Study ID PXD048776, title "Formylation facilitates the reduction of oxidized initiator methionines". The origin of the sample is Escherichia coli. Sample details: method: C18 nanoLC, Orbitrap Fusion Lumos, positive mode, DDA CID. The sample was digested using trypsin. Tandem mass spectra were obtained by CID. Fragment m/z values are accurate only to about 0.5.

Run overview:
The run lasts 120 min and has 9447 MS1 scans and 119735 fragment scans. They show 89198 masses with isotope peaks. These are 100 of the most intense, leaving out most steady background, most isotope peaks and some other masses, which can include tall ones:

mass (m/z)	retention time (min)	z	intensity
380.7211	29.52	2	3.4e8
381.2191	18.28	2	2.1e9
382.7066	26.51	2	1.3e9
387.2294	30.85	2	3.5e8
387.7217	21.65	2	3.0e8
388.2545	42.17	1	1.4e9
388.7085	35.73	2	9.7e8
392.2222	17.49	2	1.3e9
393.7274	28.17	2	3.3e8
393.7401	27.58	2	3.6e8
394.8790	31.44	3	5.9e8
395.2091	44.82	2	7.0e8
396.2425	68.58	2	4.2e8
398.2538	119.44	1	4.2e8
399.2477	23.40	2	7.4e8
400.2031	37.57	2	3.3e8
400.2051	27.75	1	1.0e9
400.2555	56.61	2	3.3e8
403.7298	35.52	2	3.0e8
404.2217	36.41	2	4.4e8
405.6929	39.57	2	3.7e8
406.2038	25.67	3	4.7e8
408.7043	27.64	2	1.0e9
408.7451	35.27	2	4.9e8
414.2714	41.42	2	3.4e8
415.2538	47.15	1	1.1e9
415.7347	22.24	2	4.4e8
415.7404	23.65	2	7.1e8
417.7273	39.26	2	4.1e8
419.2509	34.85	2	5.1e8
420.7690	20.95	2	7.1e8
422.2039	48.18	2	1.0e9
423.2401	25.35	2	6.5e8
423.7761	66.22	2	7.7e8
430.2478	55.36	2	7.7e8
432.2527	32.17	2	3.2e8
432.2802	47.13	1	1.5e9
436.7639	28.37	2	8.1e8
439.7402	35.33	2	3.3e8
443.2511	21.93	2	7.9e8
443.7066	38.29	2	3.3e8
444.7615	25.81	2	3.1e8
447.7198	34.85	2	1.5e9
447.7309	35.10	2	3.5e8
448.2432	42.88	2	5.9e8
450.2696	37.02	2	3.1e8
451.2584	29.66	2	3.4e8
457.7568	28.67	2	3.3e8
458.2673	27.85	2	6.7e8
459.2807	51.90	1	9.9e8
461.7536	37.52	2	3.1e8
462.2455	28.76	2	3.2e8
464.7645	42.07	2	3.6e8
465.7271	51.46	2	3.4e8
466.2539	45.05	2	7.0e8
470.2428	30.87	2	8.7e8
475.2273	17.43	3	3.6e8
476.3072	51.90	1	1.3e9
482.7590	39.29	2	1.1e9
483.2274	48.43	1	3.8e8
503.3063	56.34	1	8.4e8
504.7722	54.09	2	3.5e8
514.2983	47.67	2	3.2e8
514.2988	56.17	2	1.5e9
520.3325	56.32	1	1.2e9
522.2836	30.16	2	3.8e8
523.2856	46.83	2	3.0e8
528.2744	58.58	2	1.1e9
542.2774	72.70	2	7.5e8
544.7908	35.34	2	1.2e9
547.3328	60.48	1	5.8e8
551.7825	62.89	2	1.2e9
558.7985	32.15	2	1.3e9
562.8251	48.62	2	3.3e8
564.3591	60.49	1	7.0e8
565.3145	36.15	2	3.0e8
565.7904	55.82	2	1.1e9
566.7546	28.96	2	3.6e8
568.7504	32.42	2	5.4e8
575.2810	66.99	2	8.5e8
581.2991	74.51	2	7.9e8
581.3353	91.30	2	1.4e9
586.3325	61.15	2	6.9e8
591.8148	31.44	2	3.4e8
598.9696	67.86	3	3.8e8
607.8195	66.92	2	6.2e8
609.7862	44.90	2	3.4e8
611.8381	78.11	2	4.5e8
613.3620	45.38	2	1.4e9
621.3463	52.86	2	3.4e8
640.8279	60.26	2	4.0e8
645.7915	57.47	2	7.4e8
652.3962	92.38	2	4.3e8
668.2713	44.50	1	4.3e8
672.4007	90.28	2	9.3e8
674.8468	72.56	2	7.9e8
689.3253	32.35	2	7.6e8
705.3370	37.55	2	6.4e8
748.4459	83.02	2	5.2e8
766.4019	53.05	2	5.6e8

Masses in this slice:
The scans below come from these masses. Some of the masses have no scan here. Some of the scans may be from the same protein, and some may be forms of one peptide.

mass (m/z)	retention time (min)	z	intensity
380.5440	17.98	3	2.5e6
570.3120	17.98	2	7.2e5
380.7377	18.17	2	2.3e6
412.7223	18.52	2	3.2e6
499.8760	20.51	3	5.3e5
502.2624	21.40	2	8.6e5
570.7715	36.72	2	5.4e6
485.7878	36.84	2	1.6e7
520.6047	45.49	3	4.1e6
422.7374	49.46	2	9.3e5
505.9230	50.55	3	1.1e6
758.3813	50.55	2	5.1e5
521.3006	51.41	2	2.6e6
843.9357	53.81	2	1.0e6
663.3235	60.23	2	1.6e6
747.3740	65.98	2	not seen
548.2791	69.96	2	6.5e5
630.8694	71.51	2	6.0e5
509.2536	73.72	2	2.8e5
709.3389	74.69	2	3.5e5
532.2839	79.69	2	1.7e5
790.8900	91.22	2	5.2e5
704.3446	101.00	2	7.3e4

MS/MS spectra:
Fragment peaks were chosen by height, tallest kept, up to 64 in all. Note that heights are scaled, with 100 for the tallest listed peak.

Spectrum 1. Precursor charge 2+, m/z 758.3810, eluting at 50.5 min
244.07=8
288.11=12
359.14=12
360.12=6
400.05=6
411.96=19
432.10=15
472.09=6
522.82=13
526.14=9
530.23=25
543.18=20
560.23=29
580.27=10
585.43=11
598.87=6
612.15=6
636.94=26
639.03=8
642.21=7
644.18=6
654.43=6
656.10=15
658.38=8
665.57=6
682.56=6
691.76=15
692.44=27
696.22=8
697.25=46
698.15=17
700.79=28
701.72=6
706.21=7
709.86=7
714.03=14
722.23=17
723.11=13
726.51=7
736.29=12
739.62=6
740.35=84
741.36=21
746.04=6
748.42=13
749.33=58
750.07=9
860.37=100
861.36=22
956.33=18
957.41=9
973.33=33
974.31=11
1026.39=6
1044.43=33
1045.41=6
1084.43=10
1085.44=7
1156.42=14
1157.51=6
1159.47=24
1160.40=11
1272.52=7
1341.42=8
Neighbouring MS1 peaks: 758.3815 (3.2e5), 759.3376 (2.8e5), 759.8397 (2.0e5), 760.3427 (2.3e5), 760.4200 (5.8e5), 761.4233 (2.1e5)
Fragment assignments: 860.37 = y7 | 749.33 = precursor-H2O++ | 697.25 = y6 | 1044.43 = y9 | 973.33 = y8 | 560.23 = y5 | 700.79 = y12++ | 636.94 = y11++ | 1159.47 = y10 | 861.36 = y7 isotope | 543.18 = b5 | 956.33 = b8 | 698.15 = y6 isotope | 656.10 = b6 | 691.76 = y12-H2O++ | 432.10 = y4 | 522.82 = y9++ | 974.31 = y8 isotope | 1160.40 = y10 isotope | 1084.43 = b9 | 580.27 = y10++ | 526.14 = b5-NH3 | 957.41 = b8 isotope | 1341.42 = b12 | 244.07 = b2 | 1085.44 = b9 isotope | 1272.52 = y11 | 472.09 = b4 | 1026.39 = y9-H2O | 1045.41 = y9 isotope
Call: DQIDAIYHQTGVR - high
Source protein: Phosphoenolpyruvate synthase regulatory protein (ppsR, P0A8A6)

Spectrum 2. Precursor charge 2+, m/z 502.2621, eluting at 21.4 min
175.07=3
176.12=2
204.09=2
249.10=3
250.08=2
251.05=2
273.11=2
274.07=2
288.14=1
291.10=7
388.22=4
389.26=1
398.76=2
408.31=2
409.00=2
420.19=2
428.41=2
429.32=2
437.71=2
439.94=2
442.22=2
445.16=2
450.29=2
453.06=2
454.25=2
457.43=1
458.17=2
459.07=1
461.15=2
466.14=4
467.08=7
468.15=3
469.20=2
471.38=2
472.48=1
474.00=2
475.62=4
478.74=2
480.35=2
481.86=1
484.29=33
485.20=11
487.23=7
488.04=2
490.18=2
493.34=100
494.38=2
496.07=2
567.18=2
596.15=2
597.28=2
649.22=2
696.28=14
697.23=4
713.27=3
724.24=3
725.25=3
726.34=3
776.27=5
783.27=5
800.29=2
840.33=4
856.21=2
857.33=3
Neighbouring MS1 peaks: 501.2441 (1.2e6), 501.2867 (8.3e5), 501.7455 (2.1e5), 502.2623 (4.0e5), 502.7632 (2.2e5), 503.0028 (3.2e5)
Fragment assignments: 493.34 = precursor-H2O++ | 696.28 = b6-NH3 | 291.10 = y3 | 776.27 = y7 | 783.27 = b7-NH3 | 697.23 = b6-NH3 isotope | 840.33 = b8-NH3 | 713.27 = b6 | 567.18 = b5-NH3 | 204.09 = y2
Call: QVSRLESGQ - high
Source protein: Lactose operon repressor (lacI, P03023)

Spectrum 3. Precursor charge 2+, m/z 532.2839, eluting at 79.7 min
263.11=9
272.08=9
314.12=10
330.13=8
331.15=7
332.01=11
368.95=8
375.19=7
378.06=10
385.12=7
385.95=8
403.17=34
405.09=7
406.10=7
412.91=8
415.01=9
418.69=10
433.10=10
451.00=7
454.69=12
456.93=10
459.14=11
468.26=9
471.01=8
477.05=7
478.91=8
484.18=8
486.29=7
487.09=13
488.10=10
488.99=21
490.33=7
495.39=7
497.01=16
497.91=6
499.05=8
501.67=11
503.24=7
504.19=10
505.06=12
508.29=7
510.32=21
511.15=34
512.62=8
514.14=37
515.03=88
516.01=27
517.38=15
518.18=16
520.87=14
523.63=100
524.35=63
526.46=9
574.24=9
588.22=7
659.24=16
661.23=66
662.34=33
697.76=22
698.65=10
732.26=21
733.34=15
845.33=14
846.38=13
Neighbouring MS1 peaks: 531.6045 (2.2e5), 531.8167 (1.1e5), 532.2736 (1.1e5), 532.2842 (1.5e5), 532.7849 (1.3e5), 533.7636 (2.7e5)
Fragment assignments: 523.63 = precursor-H2O++ | 661.23 = y5 | 403.17 = b4 | 662.34 = y5 isotope | 732.26 = y6 | 845.33 = y7 | 332.01 = b3 | 314.12 = b3-H2O | 385.12 = b4-H2O | 375.19 = a4
Call: MSLAPFIER - fairly high
Source protein: Uncharacterized protein YebY (yebY, P64506)

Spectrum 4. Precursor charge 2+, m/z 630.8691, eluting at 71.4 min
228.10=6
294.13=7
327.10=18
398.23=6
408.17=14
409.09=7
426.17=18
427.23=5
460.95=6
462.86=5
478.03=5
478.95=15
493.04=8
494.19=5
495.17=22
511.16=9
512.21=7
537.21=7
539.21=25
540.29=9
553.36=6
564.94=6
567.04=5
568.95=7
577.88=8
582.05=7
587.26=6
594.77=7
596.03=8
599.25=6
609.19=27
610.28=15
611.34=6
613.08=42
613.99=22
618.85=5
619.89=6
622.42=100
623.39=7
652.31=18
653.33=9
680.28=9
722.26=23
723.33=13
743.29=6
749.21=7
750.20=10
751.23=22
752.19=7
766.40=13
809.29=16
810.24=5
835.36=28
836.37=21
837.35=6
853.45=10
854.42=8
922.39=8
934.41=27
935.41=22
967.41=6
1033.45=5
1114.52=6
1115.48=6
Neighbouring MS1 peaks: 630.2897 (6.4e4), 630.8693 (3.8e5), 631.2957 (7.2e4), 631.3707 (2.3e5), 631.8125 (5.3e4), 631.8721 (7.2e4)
Fragment assignments: 835.36 = y7 | 609.19 = y5 | 934.41 = y8 | 539.21 = b6 | 722.26 = y6 | 495.17 = y4 | 652.31 = b7 | 327.10 = b4 | 426.17 = b5 | 408.17 = y3 or b5-H2O | 766.40 = b8 | 723.33 = y6 isotope | 853.45 = b9 | 653.33 = b7 isotope | 540.29 = b6 isotope | 294.13 = y2 | 1114.52 = b11 | 398.23 = a5 | 228.10 = b3 | 967.41 = b10 | 1033.45 = y9 | 427.23 = b5 isotope | 478.03 = y4-NH3
Call: GVAVVIINSNFK - high
Source protein: Galactokinase (galK, P0A6T4)

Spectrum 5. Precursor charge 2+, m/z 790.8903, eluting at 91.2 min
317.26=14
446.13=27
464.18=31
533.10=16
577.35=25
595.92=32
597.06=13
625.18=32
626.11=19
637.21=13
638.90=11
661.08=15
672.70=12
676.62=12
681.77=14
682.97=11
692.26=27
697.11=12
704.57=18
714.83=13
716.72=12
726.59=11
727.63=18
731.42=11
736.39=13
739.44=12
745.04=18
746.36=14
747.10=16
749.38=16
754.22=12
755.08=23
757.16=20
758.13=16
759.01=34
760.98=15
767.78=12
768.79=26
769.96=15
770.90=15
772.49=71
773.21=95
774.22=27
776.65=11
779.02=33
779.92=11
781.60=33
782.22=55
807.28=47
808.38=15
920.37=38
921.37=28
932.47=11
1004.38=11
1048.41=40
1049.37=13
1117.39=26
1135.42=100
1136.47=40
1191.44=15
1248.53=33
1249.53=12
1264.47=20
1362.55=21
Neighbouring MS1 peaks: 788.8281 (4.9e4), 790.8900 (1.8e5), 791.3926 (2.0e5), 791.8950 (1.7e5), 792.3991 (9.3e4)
Fragment assignments: 1135.42 = y10 | 807.28 = y7 | 1136.47 = y10 isotope | 1048.41 = y9 | 920.37 = y8 | 1248.53 = y11 | 781.60 = precursor-H2O++ | 625.18 = y11++ | 464.18 = y4 | 921.37 = y8 isotope | 692.26 = y6 | 446.13 = b4 | 1117.39 = b10 | 577.35 = y5 | 1362.55 = y12 | 757.16 = b7-NH3 | 1264.47 = b11 | 533.10 = b5 | 661.08 = b6 | 808.38 = y7 isotope | 681.77 = y12++ | 1049.37 = y9 isotope | 1249.53 = y11 isotope | 1004.38 = b9
Call: M[+15.9949]ANLSQLDDLFAAR - high
Source protein: Bifunctional aspartokinase/homoserine dehydrogenase 1 (thrA, P00561)

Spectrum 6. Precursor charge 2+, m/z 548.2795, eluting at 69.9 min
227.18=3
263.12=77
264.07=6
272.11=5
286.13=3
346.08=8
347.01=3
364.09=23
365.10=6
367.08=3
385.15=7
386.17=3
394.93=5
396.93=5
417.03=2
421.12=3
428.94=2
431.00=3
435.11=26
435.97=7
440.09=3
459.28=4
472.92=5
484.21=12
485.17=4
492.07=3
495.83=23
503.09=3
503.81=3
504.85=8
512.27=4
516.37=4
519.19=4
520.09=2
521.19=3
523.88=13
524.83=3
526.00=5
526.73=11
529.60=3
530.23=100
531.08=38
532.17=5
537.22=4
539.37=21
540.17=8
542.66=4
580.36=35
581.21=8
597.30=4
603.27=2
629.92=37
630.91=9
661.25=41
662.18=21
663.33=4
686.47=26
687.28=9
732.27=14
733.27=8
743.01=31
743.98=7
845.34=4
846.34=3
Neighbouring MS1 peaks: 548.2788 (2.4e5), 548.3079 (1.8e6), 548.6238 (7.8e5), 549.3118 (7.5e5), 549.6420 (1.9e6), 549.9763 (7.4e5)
Fragment assignments: 661.25 = y5 | 435.11 = b4 | 364.09 = b3 | 662.18 = y5 isotope | 539.37 = precursor-H2O++ | 732.27 = y6 | 733.27 = y6 isotope | 346.08 = b3-H2O | 435.97 = b4 isotope | 365.10 = b3 isotope | 845.34 = y7 | 286.13 = y2-H2O
Call: M[+31.9898]SLAPFIER - low
Source protein: Uncharacterized protein YebY (yebY, P64506), if the peptide is right

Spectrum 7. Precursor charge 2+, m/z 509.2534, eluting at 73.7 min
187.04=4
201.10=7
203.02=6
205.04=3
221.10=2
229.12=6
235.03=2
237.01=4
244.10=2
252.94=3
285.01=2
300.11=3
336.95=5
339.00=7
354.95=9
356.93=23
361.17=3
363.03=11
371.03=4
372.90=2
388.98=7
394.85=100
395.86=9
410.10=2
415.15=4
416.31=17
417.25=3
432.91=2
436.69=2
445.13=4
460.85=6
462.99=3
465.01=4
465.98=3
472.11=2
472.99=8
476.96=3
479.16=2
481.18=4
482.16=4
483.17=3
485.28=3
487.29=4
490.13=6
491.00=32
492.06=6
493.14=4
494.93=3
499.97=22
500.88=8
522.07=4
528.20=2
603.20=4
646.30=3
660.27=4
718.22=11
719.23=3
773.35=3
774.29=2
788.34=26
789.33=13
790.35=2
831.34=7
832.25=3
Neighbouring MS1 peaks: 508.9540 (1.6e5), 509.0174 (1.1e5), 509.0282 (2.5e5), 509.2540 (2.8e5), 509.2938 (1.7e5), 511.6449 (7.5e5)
Fragment assignments: 499.97 = precursor-H2O++ | 416.31 = y6++ | 718.22 = y5 | 472.99 = y3-NH3 | 831.34 = y6 | 490.13 = y3 | 415.15 = b4 | 187.04 = b2 | 603.20 = y4 | 300.11 = b3 | 832.25 = y6 isotope | 361.17 = y2 | 719.23 = y5 isotope | 472.11 = y3-H2O | 528.20 = b5
Call: DALDIEWR - high
Source protein: Cell division protein FtsL (ftsL, P0AEN6)

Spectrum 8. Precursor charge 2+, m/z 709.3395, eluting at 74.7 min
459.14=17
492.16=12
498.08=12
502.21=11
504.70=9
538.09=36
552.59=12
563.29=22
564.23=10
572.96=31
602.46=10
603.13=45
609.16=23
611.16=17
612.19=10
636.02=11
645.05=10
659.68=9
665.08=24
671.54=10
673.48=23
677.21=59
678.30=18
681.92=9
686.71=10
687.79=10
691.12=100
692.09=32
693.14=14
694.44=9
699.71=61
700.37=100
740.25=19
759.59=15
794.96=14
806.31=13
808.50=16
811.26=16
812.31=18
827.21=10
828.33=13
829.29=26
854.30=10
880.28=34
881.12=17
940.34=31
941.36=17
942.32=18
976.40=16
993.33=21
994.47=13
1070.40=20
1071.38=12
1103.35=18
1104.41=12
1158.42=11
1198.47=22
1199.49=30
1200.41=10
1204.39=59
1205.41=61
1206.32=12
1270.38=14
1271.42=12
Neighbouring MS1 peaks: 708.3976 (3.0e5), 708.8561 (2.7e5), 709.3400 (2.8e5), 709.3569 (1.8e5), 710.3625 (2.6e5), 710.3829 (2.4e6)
Fragment assignments: 699.71 = precursor-H2O++ | 673.48 = y10++ | 1198.47 = y9 | 1070.40 = y8 | 812.31 = y6 | 459.14 = b4-NH3 | 1270.38 = b10 | 1271.42 = b10 isotope | 1071.38 = y8 isotope | 502.21 = y4
Call: AM[+15.9949]QEEFYLELK picked at isotope +1 - high
Source protein: Bifunctional aspartokinase/homoserine dehydrogenase 1 (thrA, P00561)

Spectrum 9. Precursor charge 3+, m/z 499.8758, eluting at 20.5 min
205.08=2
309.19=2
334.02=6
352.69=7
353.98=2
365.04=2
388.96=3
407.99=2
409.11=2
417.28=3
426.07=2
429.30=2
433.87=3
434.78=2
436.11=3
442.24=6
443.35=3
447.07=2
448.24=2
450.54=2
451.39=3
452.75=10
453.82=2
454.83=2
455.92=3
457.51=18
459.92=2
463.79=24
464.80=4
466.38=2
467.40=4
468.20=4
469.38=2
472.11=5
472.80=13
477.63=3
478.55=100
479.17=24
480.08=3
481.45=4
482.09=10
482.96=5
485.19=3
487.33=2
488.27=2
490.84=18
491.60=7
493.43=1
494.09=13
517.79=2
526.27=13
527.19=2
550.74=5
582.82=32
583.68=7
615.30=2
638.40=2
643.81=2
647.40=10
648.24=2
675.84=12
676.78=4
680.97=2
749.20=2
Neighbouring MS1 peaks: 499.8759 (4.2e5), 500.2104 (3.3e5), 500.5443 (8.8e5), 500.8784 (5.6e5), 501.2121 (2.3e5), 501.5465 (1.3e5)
Fragment assignments: 582.82 = y10++ | 494.09 = precursor-H2O+++ | 526.27 = y9++ | 675.84 = y12++ | 647.40 = y11++ | 334.02 = b3 | 205.08 = b2
Call: M[+15.9949]GELM[+31.9898]AESHASMR - fairly high
Source protein: Galactokinase (galK, P0A6T4)

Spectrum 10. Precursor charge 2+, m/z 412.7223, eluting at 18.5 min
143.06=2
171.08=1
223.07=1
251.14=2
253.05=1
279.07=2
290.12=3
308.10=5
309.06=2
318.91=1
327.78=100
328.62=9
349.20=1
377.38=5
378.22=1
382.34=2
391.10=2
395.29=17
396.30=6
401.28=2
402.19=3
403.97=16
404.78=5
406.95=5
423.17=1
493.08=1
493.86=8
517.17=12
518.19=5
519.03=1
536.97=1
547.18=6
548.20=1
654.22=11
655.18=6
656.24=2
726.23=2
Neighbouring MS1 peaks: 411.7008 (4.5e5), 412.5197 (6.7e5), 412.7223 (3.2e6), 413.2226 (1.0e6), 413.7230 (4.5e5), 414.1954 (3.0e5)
Fragment assignments: 327.78 = y5++ | 403.97 = precursor-H2O++ | 517.17 = y4 | 654.22 = y5 | 377.38 = y6++ | 518.19 = y4 isotope | 308.10 = b3 | 402.19 = y3 | 290.12 = b3-H2O | 143.06 = a2
Call: AVHDNLR - high
Source protein: Pyridoxine 4-dehydrogenase (pdxI, P25906)

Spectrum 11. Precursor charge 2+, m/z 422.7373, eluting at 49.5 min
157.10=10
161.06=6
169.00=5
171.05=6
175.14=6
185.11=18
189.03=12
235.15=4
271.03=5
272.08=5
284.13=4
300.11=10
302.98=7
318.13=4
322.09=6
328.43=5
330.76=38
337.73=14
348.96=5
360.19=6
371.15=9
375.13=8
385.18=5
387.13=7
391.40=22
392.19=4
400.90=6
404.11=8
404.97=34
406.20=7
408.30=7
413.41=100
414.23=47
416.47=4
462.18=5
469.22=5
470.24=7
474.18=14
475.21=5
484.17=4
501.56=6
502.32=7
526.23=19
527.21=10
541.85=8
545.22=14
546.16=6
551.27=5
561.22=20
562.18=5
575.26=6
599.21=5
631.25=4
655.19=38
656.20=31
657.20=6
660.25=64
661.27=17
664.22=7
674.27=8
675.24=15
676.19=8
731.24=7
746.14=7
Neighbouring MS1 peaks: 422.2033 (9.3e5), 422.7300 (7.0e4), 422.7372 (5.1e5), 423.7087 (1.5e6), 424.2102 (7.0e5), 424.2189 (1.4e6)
Fragment assignments: 413.41 = precursor-H2O++ | 660.25 = y5 | 330.76 = y5++ | 185.11 = b2 | 661.27 = y5 isotope | 474.18 = y4 | 157.10 = a2 or y1-H2O | 371.15 = b3 | 375.13 = y3 | 470.24 = b4 | 175.14 = y1 | 599.21 = b5 | 475.21 = y4 isotope
Call: AIWVEAR - high
Source protein: Tryptophan biosynthesis protein TrpCF (trpC, Q8X7B7)

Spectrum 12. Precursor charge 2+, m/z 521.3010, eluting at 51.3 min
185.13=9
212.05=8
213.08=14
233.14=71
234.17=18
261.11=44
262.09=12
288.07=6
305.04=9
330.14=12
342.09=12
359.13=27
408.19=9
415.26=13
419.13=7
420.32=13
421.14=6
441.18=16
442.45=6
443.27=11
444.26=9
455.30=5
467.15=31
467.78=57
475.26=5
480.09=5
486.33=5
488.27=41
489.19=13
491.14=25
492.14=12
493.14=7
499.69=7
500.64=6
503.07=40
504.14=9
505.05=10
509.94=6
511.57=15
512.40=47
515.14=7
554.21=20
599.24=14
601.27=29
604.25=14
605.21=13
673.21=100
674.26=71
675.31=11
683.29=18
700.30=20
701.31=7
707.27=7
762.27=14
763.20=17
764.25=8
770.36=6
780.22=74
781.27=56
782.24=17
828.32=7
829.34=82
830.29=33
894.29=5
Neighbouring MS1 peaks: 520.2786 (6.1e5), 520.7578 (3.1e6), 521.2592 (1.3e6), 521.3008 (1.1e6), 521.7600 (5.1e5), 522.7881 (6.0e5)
Fragment assignments: 829.34 = y7 | 512.40 = precursor-H2O++ | 488.27 = y4 | 830.29 = y7 isotope | 601.27 = y5 | 359.13 = y3 | 700.30 = y6 | 554.21 = b5 | 683.29 = b6 | 441.18 = b4 | 213.08 = b2 | 489.19 = y4 isotope | 415.26 = y7++ | 342.09 = b3 | 185.13 = a2 | 701.31 = y6 isotope | 770.36 = b7
Call: LVEVLESPR - high
Source protein: mRNA interferase toxin RelE (relE, P0C077)

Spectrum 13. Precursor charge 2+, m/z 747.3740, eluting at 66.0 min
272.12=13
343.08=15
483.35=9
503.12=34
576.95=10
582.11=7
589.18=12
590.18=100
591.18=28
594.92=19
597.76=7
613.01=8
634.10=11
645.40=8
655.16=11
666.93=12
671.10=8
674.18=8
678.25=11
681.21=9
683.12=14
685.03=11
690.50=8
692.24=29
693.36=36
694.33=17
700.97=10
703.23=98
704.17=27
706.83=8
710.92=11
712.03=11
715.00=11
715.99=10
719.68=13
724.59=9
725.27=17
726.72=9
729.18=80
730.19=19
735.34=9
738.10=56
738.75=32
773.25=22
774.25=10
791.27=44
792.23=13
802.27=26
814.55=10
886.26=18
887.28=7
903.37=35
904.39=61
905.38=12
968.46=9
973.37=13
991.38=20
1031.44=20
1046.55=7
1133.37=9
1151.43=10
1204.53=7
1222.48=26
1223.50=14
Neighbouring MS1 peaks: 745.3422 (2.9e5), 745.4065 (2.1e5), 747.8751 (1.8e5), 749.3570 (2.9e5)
Fragment assignments: 590.18 = y5 | 703.23 = y6 | 904.39 = b8 | 738.10 = precursor-H2O++ | 791.27 = b7 | 903.37 = y8 | 503.12 = y4 | 692.24 = b6 | 591.18 = b5 | 704.17 = y6 isotope | 1222.48 = b11 | 802.27 = y7 | 773.25 = b7-H2O | 991.38 = b9 | 1031.44 = y9 | 343.08 = y3 | 1223.50 = b11 isotope | 792.23 = b7 isotope | 973.37 = b9-H2O | 272.12 = y2 | 905.38 = b8 isotope | 712.03 = y12++ | 1151.43 = b10 | 1133.37 = b10-H2O | 674.18 = b6-H2O | 597.76 = y10++ | 1204.53 = b11-H2O
Call: AIDYQTVISC[+57.0215]APR - high
Source protein: Galactokinase (galK, P0A6T4)

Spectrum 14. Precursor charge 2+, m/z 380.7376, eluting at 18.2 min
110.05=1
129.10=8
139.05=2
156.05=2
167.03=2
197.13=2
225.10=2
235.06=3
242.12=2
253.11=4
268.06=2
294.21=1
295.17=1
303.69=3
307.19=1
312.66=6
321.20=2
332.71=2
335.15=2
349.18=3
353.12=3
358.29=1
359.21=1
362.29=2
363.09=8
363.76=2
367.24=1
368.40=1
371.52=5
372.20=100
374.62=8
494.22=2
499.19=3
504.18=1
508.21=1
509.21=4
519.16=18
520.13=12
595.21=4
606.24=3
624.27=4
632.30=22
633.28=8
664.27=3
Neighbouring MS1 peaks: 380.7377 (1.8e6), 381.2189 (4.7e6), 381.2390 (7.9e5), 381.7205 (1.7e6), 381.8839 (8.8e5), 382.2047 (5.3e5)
Fragment assignments: 372.20 = precursor-H2O++ | 632.30 = y6 | 519.16 = y5 | 633.28 = y6 isotope | 225.10 = b2-NH3
Call: KLGSTVR - medium
Source protein: mRNA interferase toxin RelE (relE, P0C077), if the peptide is right

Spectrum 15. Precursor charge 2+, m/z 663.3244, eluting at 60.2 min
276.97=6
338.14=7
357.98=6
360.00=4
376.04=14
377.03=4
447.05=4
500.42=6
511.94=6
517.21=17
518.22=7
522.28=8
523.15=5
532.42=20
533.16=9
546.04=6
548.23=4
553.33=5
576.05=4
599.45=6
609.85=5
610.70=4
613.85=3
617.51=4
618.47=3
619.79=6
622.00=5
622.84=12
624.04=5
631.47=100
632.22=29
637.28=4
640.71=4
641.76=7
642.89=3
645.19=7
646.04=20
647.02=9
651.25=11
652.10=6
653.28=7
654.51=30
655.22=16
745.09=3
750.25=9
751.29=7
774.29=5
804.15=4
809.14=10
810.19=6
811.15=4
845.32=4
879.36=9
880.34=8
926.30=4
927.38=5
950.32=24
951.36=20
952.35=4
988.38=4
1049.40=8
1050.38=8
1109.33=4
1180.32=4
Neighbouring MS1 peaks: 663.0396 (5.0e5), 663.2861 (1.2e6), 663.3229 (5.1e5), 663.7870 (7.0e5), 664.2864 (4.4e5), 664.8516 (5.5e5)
Fragment assignments: 654.51 = precursor-H2O++ | 950.32 = y8 | 655.22 = precursor-NH3++ | 376.04 = b3 | 651.25 = y5 | 750.25 = y6 | 879.36 = y7 | 1049.40 = y9 | 522.28 = y4 | 338.14 = y2 | 357.98 = b3-H2O | 276.97 = b2 | 576.05 = b5 | 447.05 = b4 | 377.03 = b3 isotope | 804.15 = b7 | 988.38 = b9
Call: M[+15.9949]EVAEVEALYR - high
Source protein: Phosphoenolpyruvate synthase regulatory protein (ppsR, P0A8A6)

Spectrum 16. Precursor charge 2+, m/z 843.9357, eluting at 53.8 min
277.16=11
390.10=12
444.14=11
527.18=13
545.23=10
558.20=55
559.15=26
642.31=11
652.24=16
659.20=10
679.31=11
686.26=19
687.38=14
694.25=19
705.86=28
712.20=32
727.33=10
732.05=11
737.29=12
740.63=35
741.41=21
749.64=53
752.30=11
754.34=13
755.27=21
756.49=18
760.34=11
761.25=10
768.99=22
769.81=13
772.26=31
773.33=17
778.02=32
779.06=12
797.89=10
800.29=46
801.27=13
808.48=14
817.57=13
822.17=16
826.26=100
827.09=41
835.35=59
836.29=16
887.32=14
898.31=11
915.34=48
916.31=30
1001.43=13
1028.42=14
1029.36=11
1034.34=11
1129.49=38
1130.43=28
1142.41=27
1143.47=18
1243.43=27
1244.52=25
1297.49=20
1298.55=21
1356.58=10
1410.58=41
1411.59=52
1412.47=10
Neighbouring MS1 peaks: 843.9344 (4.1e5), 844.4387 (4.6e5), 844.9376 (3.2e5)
Fragment assignments: 558.20 = y6 | 915.34 = y9 | 800.29 = y8 | 1410.58 = b14 | 1129.49 = b11 | 778.02 = b16++ | 772.26 = b8 | 916.31 = y9 isotope | 1130.43 = b11 isotope | 705.86 = b14++ | 1243.43 = y12 | 1142.41 = y11 | 559.15 = y6 isotope | 1244.52 = y12 isotope | 755.27 = b8-NH3 | 1297.49 = b13 | 686.26 = y7 | 1143.47 = y11 isotope | 773.33 = b8 isotope | 887.32 = b9 | 1028.42 = y10 | 1001.43 = b10 | 527.18 = b6-H2O | 801.27 = y8 isotope | 754.34 = b8-H2O | 390.10 = y4 | 1029.36 = y10 isotope | 444.14 = b5 | 898.31 = y9-NH3 | 1356.58 = y13 | 659.20 = b7 | 545.23 = b6
Call: SSGVLTNIDNKPALSGN - high
Source protein: Outer membrane protein assembly factor BamE (bamE, P0A937)

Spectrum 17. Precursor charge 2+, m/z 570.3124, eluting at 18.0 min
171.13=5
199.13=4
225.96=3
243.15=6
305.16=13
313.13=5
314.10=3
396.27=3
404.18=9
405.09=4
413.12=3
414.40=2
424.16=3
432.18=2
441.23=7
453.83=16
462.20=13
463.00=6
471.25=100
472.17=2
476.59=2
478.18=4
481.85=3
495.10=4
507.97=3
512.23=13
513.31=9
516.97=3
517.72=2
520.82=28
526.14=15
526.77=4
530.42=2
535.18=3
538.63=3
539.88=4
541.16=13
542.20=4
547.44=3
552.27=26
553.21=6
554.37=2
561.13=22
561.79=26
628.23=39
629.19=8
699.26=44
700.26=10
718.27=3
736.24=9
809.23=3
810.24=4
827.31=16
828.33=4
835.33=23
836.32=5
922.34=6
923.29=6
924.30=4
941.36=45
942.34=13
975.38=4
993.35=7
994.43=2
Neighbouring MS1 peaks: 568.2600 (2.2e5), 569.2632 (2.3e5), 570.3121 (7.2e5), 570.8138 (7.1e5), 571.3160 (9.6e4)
Fragment assignments: 471.25 = y9++ | 941.36 = y9 | 699.26 = y7 | 628.23 = y6 | 520.82 = y10++ | 835.33 = b8 | 561.13 = precursor-H2O++ | 827.31 = y8 | 305.16 = y3 | 942.34 = y9 isotope | 512.23 = b5 | 462.20 = y9-H2O++ or b9++ | 541.16 = y5 | 700.26 = y7 isotope | 404.18 = y4 | 736.24 = b7 | 629.19 = y6 isotope | 993.35 = b10 | 441.23 = b4 | 923.29 = y9-H2O | 922.34 = b9 | 836.32 = b8 isotope | 313.13 = b3 | 171.13 = a2 | 199.13 = b2 | 495.10 = b5-NH3 | 542.20 = y5 isotope | 975.38 = b10-H2O | 810.24 = y8-NH3 | 828.33 = y8 isotope | 405.09 = y4 isotope | 413.12 = a4 | 718.27 = b7-H2O | 424.16 = b4-NH3 | 809.23 = y8-H2O | 994.43 = b10 isotope
Call: VVNQASHVSAK - high
Source protein: Lactose operon repressor (lacI, P03023)

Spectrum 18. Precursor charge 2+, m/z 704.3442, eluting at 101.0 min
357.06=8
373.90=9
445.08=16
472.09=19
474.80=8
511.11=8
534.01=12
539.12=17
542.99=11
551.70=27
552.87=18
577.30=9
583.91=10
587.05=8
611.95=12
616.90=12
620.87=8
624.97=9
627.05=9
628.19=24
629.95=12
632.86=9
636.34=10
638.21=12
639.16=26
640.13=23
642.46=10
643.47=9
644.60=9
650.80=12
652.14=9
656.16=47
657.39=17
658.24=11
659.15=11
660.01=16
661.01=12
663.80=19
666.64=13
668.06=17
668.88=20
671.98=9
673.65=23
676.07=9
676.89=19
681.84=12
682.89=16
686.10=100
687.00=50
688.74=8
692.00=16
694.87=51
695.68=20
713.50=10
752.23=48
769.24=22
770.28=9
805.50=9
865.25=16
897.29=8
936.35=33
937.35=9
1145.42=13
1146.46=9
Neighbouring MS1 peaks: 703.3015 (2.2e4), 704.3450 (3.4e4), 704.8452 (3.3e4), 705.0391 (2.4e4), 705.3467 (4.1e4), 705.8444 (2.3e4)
Fragment assignments: 694.87 = precursor-H2O++ | 752.23 = y6 | 656.16 = b7 | 936.35 = y8 | 639.16 = y5 | 769.24 = b8 | 472.09 = b5 | 865.25 = y7 | 1145.42 = b11 | 638.21 = b7-H2O | 1146.46 = b11 isotope | 937.35 = y8 isotope | 770.28 = b8 isotope | 511.11 = y4 | 897.29 = b9
Call: GDEAVALLQM[+15.9949]TPF - high
Source protein: 23S rRNA (guanine(745)-N(1))-methyltransferase (rlmA, P36999)

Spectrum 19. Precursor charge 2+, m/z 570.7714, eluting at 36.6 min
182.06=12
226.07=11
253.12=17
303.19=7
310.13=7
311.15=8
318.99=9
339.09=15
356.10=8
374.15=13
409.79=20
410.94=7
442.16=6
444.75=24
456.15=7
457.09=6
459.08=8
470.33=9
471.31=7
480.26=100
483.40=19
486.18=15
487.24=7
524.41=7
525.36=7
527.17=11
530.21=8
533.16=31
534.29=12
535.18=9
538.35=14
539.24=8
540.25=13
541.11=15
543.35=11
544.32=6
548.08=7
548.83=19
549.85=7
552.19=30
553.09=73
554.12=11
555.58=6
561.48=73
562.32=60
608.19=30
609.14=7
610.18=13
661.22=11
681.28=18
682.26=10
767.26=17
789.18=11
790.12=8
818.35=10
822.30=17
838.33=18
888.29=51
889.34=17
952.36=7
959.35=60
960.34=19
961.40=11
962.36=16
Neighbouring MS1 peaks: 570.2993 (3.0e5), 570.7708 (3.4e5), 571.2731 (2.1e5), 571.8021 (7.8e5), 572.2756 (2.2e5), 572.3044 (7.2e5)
Fragment assignments: 480.26 = y4 | 561.48 = precursor-H2O++ | 959.35 = b9 | 888.29 = b8 | 533.16 = b5 | 608.19 = y5 | 960.34 = b9 isotope | 889.34 = b8 isotope | 253.12 = y2 | 182.06 = y1 | 534.29 = b5 isotope | 661.22 = b6 | 789.18 = b7 | 609.14 = y5 isotope
Call: VGM[+15.9949]TQQQVAY - high
Source protein: Outer membrane protein assembly factor BamE (bamE, P0A937)

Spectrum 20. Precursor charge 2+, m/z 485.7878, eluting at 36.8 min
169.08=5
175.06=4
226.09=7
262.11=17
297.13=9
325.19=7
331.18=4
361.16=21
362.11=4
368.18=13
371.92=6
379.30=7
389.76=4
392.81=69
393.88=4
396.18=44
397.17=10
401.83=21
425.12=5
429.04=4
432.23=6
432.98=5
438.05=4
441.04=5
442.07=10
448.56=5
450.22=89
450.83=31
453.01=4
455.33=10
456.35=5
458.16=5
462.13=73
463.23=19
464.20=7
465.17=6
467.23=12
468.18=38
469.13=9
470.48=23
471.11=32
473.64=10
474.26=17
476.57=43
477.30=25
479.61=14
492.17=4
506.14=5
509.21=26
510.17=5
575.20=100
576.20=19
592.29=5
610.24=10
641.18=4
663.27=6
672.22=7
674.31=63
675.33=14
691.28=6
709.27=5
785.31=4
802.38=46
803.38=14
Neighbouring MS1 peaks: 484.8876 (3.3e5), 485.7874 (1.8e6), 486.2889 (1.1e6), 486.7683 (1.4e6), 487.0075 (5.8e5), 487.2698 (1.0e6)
Fragment assignments: 575.20 = y5 | 450.22 = y8++ | 462.13 = y4 | 674.31 = y6 | 802.38 = y7 | 396.18 = b4 | 476.57 = precursor-H2O++ | 509.21 = b5 | 401.83 = y7++ | 361.16 = y3 | 576.20 = y5 isotope | 463.23 = y4 isotope | 262.11 = y2 | 675.33 = y6 isotope | 803.38 = y7 isotope | 368.18 = a4 | 397.17 = b4 isotope | 610.24 = b6 | 297.13 = b3 | 691.28 = b7-H2O | 592.29 = b6-H2O | 169.08 = b2 | 709.27 = b7 | 510.17 = b5 isotope | 175.06 = y1 | 492.17 = b5-NH3 | 362.11 = y3 isotope | 785.31 = y7-NH3
Call: APQVITVSR - high
Source protein: Uncharacterized protein YebY (yebY, P64506)

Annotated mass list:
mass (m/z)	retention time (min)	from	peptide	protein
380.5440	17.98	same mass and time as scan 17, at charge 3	VVNQASHVSAK	lacI
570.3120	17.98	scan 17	VVNQASHVSAK	lacI
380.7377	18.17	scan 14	KLGSTVR (uncertain)	relE, if the peptide is right
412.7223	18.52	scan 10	AVHDNLR	pdxI
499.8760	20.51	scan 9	M[+15.9949]GELM[+31.9898]AESHASMR	galK
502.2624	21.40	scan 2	QVSRLESGQ	lacI
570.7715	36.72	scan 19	VGM[+15.9949]TQQQVAY	bamE
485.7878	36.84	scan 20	APQVITVSR	yebY
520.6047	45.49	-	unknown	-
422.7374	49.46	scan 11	AIWVEAR	trpC
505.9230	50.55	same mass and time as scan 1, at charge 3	DQIDAIYHQTGVR	ppsR
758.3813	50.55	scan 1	DQIDAIYHQTGVR	ppsR
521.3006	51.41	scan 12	LVEVLESPR	relE
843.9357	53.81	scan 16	SSGVLTNIDNKPALSGN	bamE
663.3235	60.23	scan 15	M[+15.9949]EVAEVEALYR	ppsR
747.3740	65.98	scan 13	AIDYQTVISC[+57.0215]APR	galK
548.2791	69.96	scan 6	M[+31.9898]SLAPFIER (only a guess)	yebY, if the peptide is right
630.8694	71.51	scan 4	GVAVVIINSNFK	galK
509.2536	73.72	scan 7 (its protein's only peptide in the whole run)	DALDIEWR	ftsL (rests on one peptide)
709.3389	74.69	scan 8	AM[+15.9949]QEEFYLELK picked at isotope +1	thrA
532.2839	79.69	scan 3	MSLAPFIER	yebY
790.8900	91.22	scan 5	M[+15.9949]ANLSQLDDLFAAR	thrA
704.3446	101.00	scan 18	GDEAVALLQM[+15.9949]TPF	rlmA

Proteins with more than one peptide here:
- Scans 1 and 15: 2 peptides of Phosphoenolpyruvate synthase regulatory protein (ppsR, P0A8A6). These scans cover residues 54-66 and 235-245 of its 277 residues.
- Scans 2 and 17: 2 peptides of Lactose operon repressor (lacI, P03023). These scans cover residues 23-33 and 352-360 of its 360 residues.
- Scans 3 and 20: 2 peptides of Uncharacterized protein YebY (yebY, P64506). These scans cover residues 21-29 and 100-108 of its 113 residues. Scan 6 may belong here too.
- Scans 4, 9 and 13: 3 peptides of Galactokinase (galK, P0A6T4). These scans cover residues 47-59, 204-215 and 290-302 of its 382 residues.
- Scans 5 and 8: 2 peptides of Bifunctional aspartokinase/homoserine dehydrogenase 1 (thrA, P00561). These scans cover residues 373-383 and 719-732 of its 820 residues.
- Scans 16 and 19: 2 peptides of Outer membrane protein assembly factor BamE (bamE, P0A937). These scans cover residues 48-57 and 97-113 of its 113 residues.